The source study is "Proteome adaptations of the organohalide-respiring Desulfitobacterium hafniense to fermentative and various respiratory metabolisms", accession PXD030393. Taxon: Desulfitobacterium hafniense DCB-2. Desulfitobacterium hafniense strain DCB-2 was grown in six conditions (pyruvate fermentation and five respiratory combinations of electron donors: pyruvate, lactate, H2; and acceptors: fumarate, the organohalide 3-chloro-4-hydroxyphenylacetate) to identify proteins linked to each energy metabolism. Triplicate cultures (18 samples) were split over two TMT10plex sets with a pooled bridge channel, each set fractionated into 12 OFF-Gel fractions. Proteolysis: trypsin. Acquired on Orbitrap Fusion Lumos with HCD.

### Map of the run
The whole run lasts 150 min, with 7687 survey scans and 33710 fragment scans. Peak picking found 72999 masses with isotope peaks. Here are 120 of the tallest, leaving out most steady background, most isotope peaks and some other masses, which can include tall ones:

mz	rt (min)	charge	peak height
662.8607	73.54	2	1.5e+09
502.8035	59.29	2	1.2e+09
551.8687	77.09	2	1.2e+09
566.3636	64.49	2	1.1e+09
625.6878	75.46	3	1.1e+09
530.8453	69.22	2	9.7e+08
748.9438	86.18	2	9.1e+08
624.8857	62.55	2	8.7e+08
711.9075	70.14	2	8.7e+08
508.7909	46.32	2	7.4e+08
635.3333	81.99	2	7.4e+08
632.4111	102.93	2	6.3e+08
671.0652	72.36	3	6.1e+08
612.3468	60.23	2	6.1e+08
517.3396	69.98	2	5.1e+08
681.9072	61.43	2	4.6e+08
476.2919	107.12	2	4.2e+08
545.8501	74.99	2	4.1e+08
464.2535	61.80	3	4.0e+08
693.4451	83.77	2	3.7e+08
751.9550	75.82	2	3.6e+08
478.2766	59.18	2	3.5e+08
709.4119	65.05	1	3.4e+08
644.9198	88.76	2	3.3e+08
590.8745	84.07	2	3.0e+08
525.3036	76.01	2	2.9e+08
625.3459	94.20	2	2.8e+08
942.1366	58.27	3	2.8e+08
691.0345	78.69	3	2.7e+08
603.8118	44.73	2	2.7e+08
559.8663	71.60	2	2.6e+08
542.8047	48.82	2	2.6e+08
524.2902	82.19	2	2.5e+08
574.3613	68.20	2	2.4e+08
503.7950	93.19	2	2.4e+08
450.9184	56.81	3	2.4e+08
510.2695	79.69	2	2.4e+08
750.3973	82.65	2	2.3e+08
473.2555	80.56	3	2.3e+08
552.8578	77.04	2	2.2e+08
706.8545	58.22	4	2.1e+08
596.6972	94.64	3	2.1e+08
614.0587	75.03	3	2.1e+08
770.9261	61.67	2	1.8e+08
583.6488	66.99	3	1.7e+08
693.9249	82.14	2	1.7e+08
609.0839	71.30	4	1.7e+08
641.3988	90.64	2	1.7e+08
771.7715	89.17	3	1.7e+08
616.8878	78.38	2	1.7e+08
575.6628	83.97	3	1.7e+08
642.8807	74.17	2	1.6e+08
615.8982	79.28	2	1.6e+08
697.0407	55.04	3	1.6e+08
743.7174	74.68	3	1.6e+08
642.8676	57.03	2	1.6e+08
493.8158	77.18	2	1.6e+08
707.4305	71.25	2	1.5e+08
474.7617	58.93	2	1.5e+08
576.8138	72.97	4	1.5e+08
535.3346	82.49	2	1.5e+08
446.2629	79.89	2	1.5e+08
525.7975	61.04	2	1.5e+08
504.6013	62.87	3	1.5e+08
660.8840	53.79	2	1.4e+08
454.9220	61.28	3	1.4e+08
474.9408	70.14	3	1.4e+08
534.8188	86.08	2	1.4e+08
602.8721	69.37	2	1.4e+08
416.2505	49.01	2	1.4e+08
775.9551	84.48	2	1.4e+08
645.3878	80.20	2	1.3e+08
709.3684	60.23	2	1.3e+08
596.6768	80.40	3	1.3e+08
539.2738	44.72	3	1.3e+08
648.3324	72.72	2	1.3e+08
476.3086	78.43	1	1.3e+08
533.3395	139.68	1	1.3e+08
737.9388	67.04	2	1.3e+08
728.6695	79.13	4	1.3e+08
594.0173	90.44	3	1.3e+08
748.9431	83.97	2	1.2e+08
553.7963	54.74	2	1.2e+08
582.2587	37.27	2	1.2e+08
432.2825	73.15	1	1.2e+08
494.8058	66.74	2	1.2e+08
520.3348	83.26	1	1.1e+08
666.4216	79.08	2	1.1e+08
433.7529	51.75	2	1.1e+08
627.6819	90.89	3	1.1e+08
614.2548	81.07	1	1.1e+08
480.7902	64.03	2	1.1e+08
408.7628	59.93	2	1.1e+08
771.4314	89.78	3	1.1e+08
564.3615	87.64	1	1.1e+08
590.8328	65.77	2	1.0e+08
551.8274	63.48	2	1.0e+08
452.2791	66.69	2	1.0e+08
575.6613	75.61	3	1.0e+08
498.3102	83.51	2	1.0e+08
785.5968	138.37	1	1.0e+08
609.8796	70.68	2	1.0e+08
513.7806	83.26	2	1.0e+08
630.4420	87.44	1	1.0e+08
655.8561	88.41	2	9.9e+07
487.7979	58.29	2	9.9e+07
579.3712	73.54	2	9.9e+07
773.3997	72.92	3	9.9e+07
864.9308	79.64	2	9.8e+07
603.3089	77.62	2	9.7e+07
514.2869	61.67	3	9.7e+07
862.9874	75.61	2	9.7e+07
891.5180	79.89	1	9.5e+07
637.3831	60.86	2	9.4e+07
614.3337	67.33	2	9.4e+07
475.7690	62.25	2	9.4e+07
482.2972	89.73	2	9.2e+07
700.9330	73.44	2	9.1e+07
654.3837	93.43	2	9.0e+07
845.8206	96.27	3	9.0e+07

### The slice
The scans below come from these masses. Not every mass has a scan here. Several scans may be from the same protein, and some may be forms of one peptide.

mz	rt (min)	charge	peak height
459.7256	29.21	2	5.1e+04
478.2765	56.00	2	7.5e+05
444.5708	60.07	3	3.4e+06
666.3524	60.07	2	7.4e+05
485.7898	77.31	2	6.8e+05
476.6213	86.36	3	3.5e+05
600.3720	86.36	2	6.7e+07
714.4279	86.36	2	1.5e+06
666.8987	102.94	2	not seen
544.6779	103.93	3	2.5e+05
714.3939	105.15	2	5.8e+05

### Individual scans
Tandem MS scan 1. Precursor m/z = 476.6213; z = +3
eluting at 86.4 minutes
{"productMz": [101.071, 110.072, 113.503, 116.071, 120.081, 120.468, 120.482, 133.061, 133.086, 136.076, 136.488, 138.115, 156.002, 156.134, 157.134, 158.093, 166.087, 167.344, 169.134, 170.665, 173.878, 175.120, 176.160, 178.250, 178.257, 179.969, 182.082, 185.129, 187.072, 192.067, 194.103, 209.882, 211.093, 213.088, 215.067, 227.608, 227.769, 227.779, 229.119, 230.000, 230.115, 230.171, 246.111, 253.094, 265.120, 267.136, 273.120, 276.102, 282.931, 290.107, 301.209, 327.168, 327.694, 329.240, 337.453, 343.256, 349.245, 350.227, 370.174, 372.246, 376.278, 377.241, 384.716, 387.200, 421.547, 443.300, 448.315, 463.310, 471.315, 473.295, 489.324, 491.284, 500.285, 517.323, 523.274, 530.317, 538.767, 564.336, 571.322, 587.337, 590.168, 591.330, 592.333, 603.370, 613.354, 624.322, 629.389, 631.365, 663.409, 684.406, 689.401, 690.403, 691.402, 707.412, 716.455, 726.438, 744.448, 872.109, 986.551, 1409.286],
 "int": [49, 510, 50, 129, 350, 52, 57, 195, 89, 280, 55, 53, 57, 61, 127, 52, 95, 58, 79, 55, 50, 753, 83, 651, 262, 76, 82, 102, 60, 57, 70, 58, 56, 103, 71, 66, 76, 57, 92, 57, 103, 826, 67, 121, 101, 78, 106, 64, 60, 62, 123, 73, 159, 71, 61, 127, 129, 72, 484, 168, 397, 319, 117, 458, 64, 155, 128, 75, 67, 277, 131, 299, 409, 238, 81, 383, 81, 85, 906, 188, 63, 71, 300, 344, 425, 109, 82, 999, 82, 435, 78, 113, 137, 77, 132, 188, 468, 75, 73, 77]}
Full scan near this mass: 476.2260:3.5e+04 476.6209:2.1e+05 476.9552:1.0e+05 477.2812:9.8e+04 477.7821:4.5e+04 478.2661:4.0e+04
Ions assigned: 158.093 y1-NH3, 175.120 y1, 194.103 y3²⁺, 230.115 int. ATG, 230.171 whole tag, 273.120 y2-NH3, 301.209 b1, 370.174 y3-NH3, 372.246 b2, 387.200 y3, 473.295 b3, 500.285 y4, 530.317 b4, 571.322 y5, 603.370 a5, 613.354 b5-H2O, 631.365 b5, 684.406 y6, 716.455 a6, 726.438 b6-H2O, 744.448 b6
Proposed sequence: [TMT6plex]-AATGTIIALPDR
Estimated probability: 99%
From: Small ribosomal subunit protein uS4 (rpsD, B8G1Z3)

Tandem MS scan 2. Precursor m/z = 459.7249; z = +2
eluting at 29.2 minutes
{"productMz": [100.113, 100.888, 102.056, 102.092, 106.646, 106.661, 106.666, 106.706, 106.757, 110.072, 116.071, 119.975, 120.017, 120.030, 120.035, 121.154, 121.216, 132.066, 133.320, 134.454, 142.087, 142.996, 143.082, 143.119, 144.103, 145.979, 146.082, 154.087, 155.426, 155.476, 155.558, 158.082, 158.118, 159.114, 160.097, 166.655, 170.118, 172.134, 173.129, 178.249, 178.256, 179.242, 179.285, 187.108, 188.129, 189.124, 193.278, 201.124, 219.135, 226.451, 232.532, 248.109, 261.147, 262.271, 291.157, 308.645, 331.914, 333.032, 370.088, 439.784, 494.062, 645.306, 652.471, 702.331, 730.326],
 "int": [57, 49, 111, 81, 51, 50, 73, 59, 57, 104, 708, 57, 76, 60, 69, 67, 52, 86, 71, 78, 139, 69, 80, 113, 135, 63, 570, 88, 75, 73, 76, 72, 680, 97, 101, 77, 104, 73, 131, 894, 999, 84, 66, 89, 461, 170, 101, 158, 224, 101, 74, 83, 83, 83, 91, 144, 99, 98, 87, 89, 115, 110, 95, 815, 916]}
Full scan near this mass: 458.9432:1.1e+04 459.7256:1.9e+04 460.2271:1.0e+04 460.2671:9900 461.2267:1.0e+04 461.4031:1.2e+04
Ions assigned: no ion series assigned
Proposed sequence: not identified

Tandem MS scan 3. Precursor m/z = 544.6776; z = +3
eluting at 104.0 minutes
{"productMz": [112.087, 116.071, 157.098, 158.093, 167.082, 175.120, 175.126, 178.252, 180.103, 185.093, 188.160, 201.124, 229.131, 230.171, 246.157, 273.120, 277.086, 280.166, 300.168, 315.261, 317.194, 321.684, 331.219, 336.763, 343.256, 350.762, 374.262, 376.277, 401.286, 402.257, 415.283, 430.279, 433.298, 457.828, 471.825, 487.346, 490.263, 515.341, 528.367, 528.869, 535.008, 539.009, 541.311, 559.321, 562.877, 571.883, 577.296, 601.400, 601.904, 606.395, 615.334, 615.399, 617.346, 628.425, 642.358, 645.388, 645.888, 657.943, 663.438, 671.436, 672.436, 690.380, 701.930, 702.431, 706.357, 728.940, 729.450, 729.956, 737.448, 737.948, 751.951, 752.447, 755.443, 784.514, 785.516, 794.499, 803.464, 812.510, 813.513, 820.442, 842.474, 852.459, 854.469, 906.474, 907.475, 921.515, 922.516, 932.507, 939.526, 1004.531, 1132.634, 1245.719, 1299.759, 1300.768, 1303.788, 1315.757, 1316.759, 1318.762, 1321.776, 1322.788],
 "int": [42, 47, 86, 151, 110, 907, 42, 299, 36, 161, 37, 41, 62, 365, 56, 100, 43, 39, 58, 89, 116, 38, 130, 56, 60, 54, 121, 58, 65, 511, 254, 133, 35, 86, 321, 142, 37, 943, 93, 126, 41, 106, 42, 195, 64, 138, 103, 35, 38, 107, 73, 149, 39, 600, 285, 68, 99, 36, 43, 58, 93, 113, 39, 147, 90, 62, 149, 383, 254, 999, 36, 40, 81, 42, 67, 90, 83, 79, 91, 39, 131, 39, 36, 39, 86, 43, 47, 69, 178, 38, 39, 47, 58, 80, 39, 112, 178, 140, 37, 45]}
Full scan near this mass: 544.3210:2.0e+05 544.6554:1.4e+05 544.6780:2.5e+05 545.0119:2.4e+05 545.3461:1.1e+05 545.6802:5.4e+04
Ions assigned: 112.087 immonium R-NH3, 158.093 y1-NH3, 175.120 y1, 230.171 whole tag, 273.120 y2-NH3, 315.261 a1, 343.256 b1, 350.762 b2²⁺, 415.283 b3²⁺, 471.825 b4²⁺, 490.263 y4, 528.367 b5²⁺, 562.877 b6-H2O²⁺, 571.883 b6²⁺, 577.296 y5, 606.395 b7-H2O²⁺, 615.399 b7²⁺, 645.388 y9²⁺, 645.888 y9²⁺ M+1, 690.380 y6, 729.450 b9²⁺, 803.464 y7, 932.507 y8
Proposed sequence: [TMT6plex]-LK[TMT6plex]EILSSLDR
Estimated probability: 99%
From: Small ribosomal subunit protein uS4 (rpsD, B8G1Z3)

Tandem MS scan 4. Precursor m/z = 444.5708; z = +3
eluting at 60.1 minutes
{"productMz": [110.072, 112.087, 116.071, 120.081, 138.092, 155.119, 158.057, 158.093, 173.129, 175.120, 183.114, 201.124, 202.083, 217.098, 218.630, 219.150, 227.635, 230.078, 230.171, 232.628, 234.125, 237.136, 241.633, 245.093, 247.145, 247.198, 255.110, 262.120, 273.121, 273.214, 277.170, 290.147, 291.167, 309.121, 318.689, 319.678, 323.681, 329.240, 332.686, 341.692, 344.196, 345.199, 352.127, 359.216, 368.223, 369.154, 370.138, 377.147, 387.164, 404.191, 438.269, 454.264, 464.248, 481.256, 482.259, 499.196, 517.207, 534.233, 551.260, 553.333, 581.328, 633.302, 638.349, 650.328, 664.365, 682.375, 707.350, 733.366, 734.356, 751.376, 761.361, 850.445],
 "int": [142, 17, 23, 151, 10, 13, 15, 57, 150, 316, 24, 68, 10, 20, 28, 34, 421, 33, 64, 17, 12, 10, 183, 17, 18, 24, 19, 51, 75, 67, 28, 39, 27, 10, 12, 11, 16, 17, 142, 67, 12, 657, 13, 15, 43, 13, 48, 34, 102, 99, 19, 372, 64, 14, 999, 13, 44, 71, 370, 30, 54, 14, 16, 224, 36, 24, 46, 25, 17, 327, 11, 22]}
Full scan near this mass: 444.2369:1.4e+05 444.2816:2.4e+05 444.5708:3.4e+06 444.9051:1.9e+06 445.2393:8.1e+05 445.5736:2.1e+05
Ions assigned: 110.072 immonium H, 112.087 immonium R-NH3, 120.081 immonium F, 158.093 y1-NH3, 173.129 int. VT-CO, 175.120 y1, 183.114 int. VT-H2O, 201.124 int. VT, 202.083 int. ND-CO, 219.150 int. VF-CO, 230.078 int. ND, 230.171 whole tag, 232.628 b2-H2O²⁺, 234.125 int. FN-CO, 237.136 int. HV, 241.633 b2²⁺, 247.145 int. VF, 262.120 int. FN, 273.121 y2-NH3, 290.147 y2, 291.167 b3²⁺, 332.686 b4-H2O²⁺, 341.692 b4²⁺, 345.199 b1, 377.147 int. FND, 387.164 y3-NH3, 404.191 y3, 454.264 a2, 464.248 b2-H2O, 482.259 b2, 534.233 y4-NH3, 551.260 y4, 553.333 a3, 581.328 b3, 633.302 y5-NH3, 650.328 y5, 664.365 b4-H2O, 682.375 b4, 733.366 y6-H2O, 734.356 y6-NH3, 751.376 y6, 850.445 y7
Proposed sequence: [TMT6plex]-DHVTVFNDR
Estimated probability: 99%
From: Molybdopterin oxidoreductase (Dhaf_4573, B8FWS6)

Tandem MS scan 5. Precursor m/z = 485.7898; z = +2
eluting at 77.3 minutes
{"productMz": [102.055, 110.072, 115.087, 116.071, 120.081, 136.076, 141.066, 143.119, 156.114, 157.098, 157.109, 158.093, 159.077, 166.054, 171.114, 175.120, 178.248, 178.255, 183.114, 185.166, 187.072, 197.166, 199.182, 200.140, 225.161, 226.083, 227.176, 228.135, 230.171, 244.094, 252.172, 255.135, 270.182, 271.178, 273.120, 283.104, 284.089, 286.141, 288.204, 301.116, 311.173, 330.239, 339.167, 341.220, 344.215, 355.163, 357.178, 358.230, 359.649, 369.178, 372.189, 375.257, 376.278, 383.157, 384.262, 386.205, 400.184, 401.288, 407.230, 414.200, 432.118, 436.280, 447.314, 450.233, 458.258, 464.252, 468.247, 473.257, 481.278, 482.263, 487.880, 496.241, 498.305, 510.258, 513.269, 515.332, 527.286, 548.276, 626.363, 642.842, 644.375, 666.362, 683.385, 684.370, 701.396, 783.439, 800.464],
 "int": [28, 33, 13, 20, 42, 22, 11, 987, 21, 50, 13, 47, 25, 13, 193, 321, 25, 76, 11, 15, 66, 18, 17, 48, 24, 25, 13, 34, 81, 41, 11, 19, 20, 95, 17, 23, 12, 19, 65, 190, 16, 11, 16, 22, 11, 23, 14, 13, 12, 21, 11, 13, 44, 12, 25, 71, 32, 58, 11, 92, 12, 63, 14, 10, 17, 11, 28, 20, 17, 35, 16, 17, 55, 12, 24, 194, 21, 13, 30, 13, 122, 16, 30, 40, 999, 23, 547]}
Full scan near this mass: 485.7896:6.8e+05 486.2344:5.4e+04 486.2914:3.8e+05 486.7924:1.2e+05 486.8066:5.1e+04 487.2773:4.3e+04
Ions assigned: 102.055 immonium E, 143.119 a2, 157.098 int. VG, 157.109 y1-H2O, 158.093 y1-NH3, 159.077 int. GE-CO, 171.114 b2, 175.120 y1, 187.072 int. GE, 199.182 int. LL-CO, 200.140 int. NL-CO, 226.083 int. EN-H2O, 227.176 int. LL, 228.135 int. NL, 244.094 int. EN, 252.172 b3-H2O, 270.182 b3, 271.178 y2-NH3, 283.104 int. GEN-H2O, 286.141 int. VGE, 288.204 y2, 301.116 int. GEN, 339.167 int. ENL-H2O, 341.220 int. NLL, 357.178 int. ENL, 384.262 y3-NH3, 400.184 int. VGEN, 401.288 y3, 414.200 int. GENL, 498.305 y4-NH3, 515.332 y4, 626.363 y5-H2O, 644.375 y5, 684.370 y6-NH3, 701.396 y6, 783.439 y7-NH3, 800.464 y7
Proposed sequence: GIVGENLLR
Estimated probability: 99%
From: Small ribosomal subunit protein uS4 (rpsD, B8G1Z3)

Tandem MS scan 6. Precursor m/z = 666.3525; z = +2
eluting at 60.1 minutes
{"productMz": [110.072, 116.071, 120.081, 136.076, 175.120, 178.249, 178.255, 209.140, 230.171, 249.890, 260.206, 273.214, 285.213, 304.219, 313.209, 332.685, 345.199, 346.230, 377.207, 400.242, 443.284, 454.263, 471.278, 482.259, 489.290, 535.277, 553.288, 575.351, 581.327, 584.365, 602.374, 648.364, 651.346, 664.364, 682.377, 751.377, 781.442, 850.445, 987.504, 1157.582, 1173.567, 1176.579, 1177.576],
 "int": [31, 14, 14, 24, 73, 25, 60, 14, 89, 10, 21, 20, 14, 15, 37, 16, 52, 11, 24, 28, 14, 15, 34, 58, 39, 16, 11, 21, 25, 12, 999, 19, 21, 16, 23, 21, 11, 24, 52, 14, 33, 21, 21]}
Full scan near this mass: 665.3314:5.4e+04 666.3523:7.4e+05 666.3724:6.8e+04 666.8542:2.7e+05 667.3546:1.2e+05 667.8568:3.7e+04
The same neutral mass as scan 4, at another charge and at about the same time. Recurring here: scan 4's b1, b2, b3, b4, y1, y6 and y7.
Ions assigned: 110.072 immonium H, 120.081 immonium F, 175.120 y1, 230.171 whole tag, 332.685 b4-H2O²⁺, 345.199 b1, 454.263 a2, 482.259 b2, 581.327 b3, 664.364 b4-H2O, 682.377 b4, 751.377 y6, 781.442 b5, 850.445 y7, 987.504 y8, 1157.582 b8
Proposed sequence: [TMT6plex]-DHVTVFNDR
Estimated probability: 99%
From: Molybdopterin oxidoreductase (Dhaf_4573, B8FWS6)

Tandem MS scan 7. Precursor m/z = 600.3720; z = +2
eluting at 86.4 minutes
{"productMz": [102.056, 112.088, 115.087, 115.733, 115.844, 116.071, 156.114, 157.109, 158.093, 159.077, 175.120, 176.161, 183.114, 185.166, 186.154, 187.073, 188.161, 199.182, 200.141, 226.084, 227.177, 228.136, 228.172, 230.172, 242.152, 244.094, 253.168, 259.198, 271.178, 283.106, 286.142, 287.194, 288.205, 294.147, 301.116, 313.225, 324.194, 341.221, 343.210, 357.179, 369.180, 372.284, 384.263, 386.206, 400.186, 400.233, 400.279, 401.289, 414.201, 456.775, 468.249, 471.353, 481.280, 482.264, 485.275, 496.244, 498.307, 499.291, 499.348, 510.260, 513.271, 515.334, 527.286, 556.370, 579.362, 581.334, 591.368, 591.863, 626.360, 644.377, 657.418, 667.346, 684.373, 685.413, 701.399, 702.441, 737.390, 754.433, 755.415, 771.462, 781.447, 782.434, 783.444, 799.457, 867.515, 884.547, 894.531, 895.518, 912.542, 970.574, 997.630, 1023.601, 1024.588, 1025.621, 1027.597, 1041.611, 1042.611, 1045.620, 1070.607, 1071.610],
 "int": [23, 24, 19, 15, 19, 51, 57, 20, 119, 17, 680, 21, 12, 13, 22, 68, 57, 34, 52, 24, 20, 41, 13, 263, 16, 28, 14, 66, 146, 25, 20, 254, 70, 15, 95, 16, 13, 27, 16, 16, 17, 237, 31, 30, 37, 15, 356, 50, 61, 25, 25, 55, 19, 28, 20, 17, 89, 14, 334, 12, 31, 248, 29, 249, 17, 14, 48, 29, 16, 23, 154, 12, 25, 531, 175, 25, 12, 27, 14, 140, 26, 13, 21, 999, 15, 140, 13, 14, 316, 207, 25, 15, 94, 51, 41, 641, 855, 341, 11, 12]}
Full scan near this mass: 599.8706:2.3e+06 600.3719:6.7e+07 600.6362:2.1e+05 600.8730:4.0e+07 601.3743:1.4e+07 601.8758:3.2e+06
Against scan 5, the neutral mass is about 229.16 Da heavier. The peaks in common include that scan's y1, y2, y3, y4, y5 and y6. Shifted by that mass: scan 5's b2 to 400.279, b3 to 499.348.
Ions assigned: 102.056 immonium E, 112.088 immonium R-NH3, 157.109 y1-H2O, 158.093 y1-NH3, 159.077 int. GE-CO, 175.120 y1, 187.073 int. GE, 199.182 int. LL-CO, 200.141 int. NL-CO, 226.084 int. EN-H2O, 227.177 int. LL, 228.136 int. NL, 230.172 whole tag, 244.094 int. EN, 259.198 a1, 271.178 y2-NH3, 283.106 int. GEN-H2O, 286.142 int. VGE, 287.194 b1, 288.205 y2, 301.116 int. GEN, 341.221 int. NLL, 357.179 int. ENL, 372.284 a2, 384.263 y3-NH3, 400.186 int. VGEN, 400.279 b2, 401.289 y3, 414.201 int. GENL, 471.353 a3, 498.307 y4-NH3, 499.348 b3, 515.334 y4, 556.370 b4, 591.368 parent-H2O²⁺, 591.863 parent-NH3²⁺, 626.360 y5-H2O, 644.377 y5, 657.418 a5, 684.373 y6-NH3, 685.413 b5, 701.399 y6, 771.462 a6, 781.447 b6-H2O, 782.434 b6-NH3, 783.444 y7-NH3, 799.457 b6, 884.547 a7, 894.531 b7-H2O, 895.518 b7-NH3, 912.542 b7, 997.630 a8, 1025.621 b8
Proposed sequence: [TMT6plex]-GIVGENLLR
Estimated probability: 99%
From: Small ribosomal subunit protein uS4 (rpsD, B8G1Z3)

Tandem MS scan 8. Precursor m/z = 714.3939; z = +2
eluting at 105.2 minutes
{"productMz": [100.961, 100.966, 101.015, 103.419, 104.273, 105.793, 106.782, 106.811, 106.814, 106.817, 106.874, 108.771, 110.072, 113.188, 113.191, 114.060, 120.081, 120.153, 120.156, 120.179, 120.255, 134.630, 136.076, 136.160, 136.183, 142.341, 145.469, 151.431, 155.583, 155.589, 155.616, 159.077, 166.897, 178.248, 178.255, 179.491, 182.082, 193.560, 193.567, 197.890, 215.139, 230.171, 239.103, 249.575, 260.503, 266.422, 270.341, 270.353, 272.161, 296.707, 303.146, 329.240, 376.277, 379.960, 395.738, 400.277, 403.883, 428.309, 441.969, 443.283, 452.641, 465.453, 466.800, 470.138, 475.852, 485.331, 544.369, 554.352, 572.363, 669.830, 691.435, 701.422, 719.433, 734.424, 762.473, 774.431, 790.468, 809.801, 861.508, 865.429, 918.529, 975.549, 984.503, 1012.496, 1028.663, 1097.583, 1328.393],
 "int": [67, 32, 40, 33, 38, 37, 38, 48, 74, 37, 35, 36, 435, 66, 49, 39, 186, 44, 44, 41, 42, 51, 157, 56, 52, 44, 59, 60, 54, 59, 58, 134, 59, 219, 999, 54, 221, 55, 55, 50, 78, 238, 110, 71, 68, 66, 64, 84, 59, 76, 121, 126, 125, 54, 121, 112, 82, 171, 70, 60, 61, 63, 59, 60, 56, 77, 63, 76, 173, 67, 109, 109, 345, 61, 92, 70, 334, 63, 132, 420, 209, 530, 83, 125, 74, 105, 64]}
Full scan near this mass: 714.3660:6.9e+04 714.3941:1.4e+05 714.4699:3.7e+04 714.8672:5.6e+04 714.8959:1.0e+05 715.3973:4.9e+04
Ions assigned: 120.081 immonium F, 136.076 immonium Y, 182.082 y1, 230.171 whole tag, 239.103 y2, 272.161 int. GIT, 329.240 b1, 428.309 b2, 485.331 b3, 544.369 a4, 554.352 b4-H2O, 572.363 b4, 691.435 a5, 701.422 b5-H2O, 719.433 b5, 762.473 a6, 790.468 b6, 861.508 b7, 918.529 b8, 975.549 b9
Proposed sequence: [TMT6plex]-VVGSFAAGGITGY
Estimated probability: 99%
From: Citrate lyase alpha chain (Dhaf_4206, B8FTX1)

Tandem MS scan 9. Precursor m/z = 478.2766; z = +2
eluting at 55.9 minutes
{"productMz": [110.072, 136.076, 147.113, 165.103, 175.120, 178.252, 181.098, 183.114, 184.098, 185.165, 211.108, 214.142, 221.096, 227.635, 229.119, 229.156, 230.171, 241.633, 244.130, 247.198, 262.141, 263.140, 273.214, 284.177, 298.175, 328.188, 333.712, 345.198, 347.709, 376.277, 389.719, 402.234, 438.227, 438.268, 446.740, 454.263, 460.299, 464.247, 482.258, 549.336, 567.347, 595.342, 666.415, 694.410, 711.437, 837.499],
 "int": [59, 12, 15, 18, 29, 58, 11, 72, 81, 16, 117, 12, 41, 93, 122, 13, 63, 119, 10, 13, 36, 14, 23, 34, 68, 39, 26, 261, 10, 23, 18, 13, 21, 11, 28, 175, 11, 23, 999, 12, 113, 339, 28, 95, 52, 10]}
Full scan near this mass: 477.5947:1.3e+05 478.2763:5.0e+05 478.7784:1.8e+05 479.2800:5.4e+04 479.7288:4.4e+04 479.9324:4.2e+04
Ions assigned: 110.072 immonium H, 230.171 whole tag, 244.130 y3-H2O, 262.141 y3, 345.198 b1, 347.709 b4²⁺, 567.347 a3, 595.342 b3, 666.415 a4, 694.410 b4
Proposed sequence: [TMT6plex]-DIHVAAT
Estimated probability: 50%
Also possible: [TMT6plex]-DHIVAAT, 10%
From: Citrate lyase alpha chain (Dhaf_4206, B8FTX1), if the peptide is right

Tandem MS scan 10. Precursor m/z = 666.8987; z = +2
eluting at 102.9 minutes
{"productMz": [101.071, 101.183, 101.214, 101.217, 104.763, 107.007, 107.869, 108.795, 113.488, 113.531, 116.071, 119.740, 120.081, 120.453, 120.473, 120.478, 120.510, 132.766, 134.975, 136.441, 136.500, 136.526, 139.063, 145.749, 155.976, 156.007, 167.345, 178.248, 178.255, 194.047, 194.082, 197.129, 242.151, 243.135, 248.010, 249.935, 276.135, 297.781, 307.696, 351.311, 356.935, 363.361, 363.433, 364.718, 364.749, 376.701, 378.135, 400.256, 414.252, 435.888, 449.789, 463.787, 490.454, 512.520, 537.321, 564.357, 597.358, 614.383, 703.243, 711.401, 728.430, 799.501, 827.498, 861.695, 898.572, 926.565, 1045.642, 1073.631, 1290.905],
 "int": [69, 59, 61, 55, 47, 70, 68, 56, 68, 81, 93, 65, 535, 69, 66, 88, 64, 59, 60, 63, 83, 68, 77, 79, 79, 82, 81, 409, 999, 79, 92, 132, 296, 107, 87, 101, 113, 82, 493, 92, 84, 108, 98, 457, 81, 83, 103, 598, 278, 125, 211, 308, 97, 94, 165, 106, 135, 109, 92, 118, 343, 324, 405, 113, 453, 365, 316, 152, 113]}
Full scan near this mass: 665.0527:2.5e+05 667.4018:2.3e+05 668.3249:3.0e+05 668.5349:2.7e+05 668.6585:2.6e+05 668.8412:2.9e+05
Ions assigned: 101.071 immonium Q, 120.081 immonium F, 242.151 y2-H2O, 243.135 y2-NH3, 364.718 b4²⁺, 414.252 b5²⁺, 463.787 b6²⁺, 537.321 b7²⁺, 597.358 b3-NH3, 614.383 b3, 711.401 b4-NH3, 728.430 b4, 799.501 a5, 827.498 b5, 898.572 a6, 926.565 b6, 1045.642 a7, 1073.631 b7
Proposed sequence: [TMT6plex]-RLDNVVFQL
Estimated probability: 95%
From: Small ribosomal subunit protein uS4 (rpsD, B8G1Z3)

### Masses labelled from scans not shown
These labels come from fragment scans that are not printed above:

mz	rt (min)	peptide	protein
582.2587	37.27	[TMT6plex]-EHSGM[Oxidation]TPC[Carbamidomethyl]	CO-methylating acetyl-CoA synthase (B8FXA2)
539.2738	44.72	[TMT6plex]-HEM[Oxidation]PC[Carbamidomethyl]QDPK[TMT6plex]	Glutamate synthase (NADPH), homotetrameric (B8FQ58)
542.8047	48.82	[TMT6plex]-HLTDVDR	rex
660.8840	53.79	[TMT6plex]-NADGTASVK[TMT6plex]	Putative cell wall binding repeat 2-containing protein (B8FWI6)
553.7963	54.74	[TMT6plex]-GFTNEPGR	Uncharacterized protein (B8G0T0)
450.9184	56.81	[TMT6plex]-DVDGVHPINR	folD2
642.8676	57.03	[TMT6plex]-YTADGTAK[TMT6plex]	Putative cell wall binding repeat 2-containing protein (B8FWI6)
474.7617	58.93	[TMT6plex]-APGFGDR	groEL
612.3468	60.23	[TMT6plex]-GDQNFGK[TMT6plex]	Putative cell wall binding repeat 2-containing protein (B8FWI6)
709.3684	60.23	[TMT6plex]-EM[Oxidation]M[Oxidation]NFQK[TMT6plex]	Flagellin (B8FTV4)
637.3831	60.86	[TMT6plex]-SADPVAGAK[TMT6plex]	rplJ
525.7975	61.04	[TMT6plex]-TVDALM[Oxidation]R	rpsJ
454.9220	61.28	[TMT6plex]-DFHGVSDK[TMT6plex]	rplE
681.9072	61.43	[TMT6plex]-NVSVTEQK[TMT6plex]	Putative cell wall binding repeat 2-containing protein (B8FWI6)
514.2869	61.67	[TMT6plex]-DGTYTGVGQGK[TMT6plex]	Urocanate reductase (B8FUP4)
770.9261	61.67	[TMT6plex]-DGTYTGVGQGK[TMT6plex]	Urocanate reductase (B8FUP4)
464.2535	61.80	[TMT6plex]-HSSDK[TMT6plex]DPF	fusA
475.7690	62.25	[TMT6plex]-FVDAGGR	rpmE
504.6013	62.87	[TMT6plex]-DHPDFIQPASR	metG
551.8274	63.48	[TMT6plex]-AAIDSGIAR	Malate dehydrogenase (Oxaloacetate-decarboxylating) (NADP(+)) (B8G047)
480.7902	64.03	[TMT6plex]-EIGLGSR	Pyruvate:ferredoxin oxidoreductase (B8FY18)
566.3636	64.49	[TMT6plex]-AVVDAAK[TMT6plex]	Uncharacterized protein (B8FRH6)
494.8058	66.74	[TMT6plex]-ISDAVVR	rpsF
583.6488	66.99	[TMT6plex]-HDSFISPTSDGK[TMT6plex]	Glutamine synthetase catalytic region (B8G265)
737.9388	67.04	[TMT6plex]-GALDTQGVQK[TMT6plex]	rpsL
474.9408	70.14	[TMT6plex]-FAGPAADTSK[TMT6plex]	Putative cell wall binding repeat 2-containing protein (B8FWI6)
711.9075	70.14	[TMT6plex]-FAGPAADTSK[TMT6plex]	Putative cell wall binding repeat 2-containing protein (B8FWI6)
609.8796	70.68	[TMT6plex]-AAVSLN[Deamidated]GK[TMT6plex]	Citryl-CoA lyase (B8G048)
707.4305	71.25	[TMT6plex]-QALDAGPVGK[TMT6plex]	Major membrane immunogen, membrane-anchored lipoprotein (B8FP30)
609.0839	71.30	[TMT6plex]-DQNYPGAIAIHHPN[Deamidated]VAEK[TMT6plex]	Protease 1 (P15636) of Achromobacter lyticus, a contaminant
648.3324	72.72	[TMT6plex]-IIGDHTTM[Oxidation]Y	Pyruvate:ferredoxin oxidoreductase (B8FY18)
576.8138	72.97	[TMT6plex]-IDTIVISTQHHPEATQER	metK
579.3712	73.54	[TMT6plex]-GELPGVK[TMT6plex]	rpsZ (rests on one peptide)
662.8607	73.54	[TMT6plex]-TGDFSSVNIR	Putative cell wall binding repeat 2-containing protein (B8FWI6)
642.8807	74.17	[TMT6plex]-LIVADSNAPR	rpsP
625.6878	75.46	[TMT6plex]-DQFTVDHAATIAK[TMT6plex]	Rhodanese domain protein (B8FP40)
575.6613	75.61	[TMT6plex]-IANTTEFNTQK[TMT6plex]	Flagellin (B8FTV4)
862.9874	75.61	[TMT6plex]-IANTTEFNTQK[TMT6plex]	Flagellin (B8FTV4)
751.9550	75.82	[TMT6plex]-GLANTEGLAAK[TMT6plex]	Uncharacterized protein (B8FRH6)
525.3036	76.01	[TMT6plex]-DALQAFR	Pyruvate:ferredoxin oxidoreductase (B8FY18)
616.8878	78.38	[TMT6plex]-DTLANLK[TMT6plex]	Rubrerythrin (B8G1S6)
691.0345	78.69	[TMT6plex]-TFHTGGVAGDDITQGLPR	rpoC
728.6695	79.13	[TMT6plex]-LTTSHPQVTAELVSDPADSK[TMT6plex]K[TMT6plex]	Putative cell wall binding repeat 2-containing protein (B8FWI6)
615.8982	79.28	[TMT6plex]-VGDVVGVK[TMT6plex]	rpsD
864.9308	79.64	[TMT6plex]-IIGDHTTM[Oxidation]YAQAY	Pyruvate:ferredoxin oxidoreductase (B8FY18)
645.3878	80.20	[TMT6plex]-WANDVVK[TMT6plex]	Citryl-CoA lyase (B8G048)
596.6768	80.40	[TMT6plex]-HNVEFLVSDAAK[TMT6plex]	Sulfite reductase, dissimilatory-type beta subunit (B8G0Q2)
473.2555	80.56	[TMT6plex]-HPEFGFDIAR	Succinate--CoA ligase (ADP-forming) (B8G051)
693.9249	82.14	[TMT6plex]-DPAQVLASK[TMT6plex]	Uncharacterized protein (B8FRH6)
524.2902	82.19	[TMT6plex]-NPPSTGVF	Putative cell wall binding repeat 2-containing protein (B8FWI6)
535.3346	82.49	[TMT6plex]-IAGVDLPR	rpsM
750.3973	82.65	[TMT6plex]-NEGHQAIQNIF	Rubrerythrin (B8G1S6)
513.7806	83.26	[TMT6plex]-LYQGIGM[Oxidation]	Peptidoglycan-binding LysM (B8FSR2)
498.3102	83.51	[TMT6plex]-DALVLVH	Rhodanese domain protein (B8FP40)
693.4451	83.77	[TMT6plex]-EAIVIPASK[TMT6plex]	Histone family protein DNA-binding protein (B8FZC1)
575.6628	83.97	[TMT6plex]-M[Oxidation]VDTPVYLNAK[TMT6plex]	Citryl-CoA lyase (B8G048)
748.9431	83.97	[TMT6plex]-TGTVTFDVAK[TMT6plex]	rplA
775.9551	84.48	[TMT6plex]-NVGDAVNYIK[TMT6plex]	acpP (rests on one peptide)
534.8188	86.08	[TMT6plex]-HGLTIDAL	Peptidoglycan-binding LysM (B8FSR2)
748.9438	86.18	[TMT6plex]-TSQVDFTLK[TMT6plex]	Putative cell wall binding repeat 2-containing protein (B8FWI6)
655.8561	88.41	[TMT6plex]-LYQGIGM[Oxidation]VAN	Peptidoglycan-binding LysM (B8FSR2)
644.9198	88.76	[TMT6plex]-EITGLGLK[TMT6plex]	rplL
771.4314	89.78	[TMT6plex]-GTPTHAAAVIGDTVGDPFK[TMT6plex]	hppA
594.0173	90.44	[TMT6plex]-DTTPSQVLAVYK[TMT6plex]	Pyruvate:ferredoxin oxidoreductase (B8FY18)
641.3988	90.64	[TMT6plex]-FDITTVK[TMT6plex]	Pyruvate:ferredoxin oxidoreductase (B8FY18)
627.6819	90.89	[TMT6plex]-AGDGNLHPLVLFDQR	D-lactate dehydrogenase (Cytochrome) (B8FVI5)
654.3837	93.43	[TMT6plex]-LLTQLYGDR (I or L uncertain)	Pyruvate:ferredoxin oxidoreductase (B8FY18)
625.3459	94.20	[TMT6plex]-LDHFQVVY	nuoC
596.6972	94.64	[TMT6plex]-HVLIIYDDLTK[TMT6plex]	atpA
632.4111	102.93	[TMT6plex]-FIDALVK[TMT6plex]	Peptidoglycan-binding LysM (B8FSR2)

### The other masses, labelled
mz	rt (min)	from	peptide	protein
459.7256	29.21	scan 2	unassigned	-
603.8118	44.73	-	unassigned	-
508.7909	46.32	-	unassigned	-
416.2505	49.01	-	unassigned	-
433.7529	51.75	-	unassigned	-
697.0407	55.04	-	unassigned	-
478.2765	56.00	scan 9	[TMT6plex]-DIHVAAT (uncertain)	Citrate lyase alpha chain (B8FTX1), if the peptide is right
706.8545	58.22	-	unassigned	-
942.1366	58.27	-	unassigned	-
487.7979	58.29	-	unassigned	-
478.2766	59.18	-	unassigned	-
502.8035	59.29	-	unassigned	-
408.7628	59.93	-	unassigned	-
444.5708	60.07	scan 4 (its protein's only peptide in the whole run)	[TMT6plex]-DHVTVFNDR	Molybdopterin oxidoreductase (B8FWS6) (rests on one peptide)
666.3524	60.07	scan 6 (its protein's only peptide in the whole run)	[TMT6plex]-DHVTVFNDR	Molybdopterin oxidoreductase (B8FWS6) (rests on one peptide)
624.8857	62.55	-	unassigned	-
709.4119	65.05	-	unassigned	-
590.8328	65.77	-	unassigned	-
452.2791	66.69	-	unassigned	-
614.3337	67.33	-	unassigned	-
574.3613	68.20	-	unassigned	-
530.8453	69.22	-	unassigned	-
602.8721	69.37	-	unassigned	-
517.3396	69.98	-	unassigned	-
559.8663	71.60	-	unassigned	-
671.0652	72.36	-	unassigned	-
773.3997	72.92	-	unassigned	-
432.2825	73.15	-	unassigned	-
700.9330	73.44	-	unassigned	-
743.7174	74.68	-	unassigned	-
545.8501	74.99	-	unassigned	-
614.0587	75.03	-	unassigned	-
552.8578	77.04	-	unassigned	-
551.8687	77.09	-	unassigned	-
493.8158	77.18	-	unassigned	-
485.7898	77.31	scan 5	GIVGENLLR	rpsD
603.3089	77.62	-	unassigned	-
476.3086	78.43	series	likely an ethoxylated polymer, one of a series with steps of C2H4O	-
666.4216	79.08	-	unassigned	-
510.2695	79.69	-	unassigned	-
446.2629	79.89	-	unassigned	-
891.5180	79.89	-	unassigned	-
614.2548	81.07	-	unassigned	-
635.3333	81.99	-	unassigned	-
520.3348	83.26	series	likely an ethoxylated polymer, one of a series with steps of C2H4O	-
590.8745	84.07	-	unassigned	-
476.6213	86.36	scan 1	[TMT6plex]-AATGTIIALPDR	rpsD
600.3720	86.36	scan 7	[TMT6plex]-GIVGENLLR	rpsD
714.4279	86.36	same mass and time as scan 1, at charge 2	[TMT6plex]-AATGTIIALPDR	rpsD
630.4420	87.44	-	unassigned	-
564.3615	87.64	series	likely an ethoxylated polymer, one of a series with steps of C2H4O	-
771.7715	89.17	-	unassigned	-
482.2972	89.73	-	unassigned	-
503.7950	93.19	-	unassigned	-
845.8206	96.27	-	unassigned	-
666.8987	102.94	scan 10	[TMT6plex]-RLDNVVFQL	rpsD
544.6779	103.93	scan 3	[TMT6plex]-LK[TMT6plex]EILSSLDR	rpsD
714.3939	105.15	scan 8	[TMT6plex]-VVGSFAAGGITGY	Citrate lyase alpha chain (B8FTX1)
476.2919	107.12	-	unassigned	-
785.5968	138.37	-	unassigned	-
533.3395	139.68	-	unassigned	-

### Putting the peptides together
- Scans 1, 3, 5, 7 and 10: 4 peptides of Small ribosomal subunit protein uS4 (rpsD, B8G1Z3). These scans cover residues 87-95, 100-108, 158-167 and 179-190 of its 208 residues.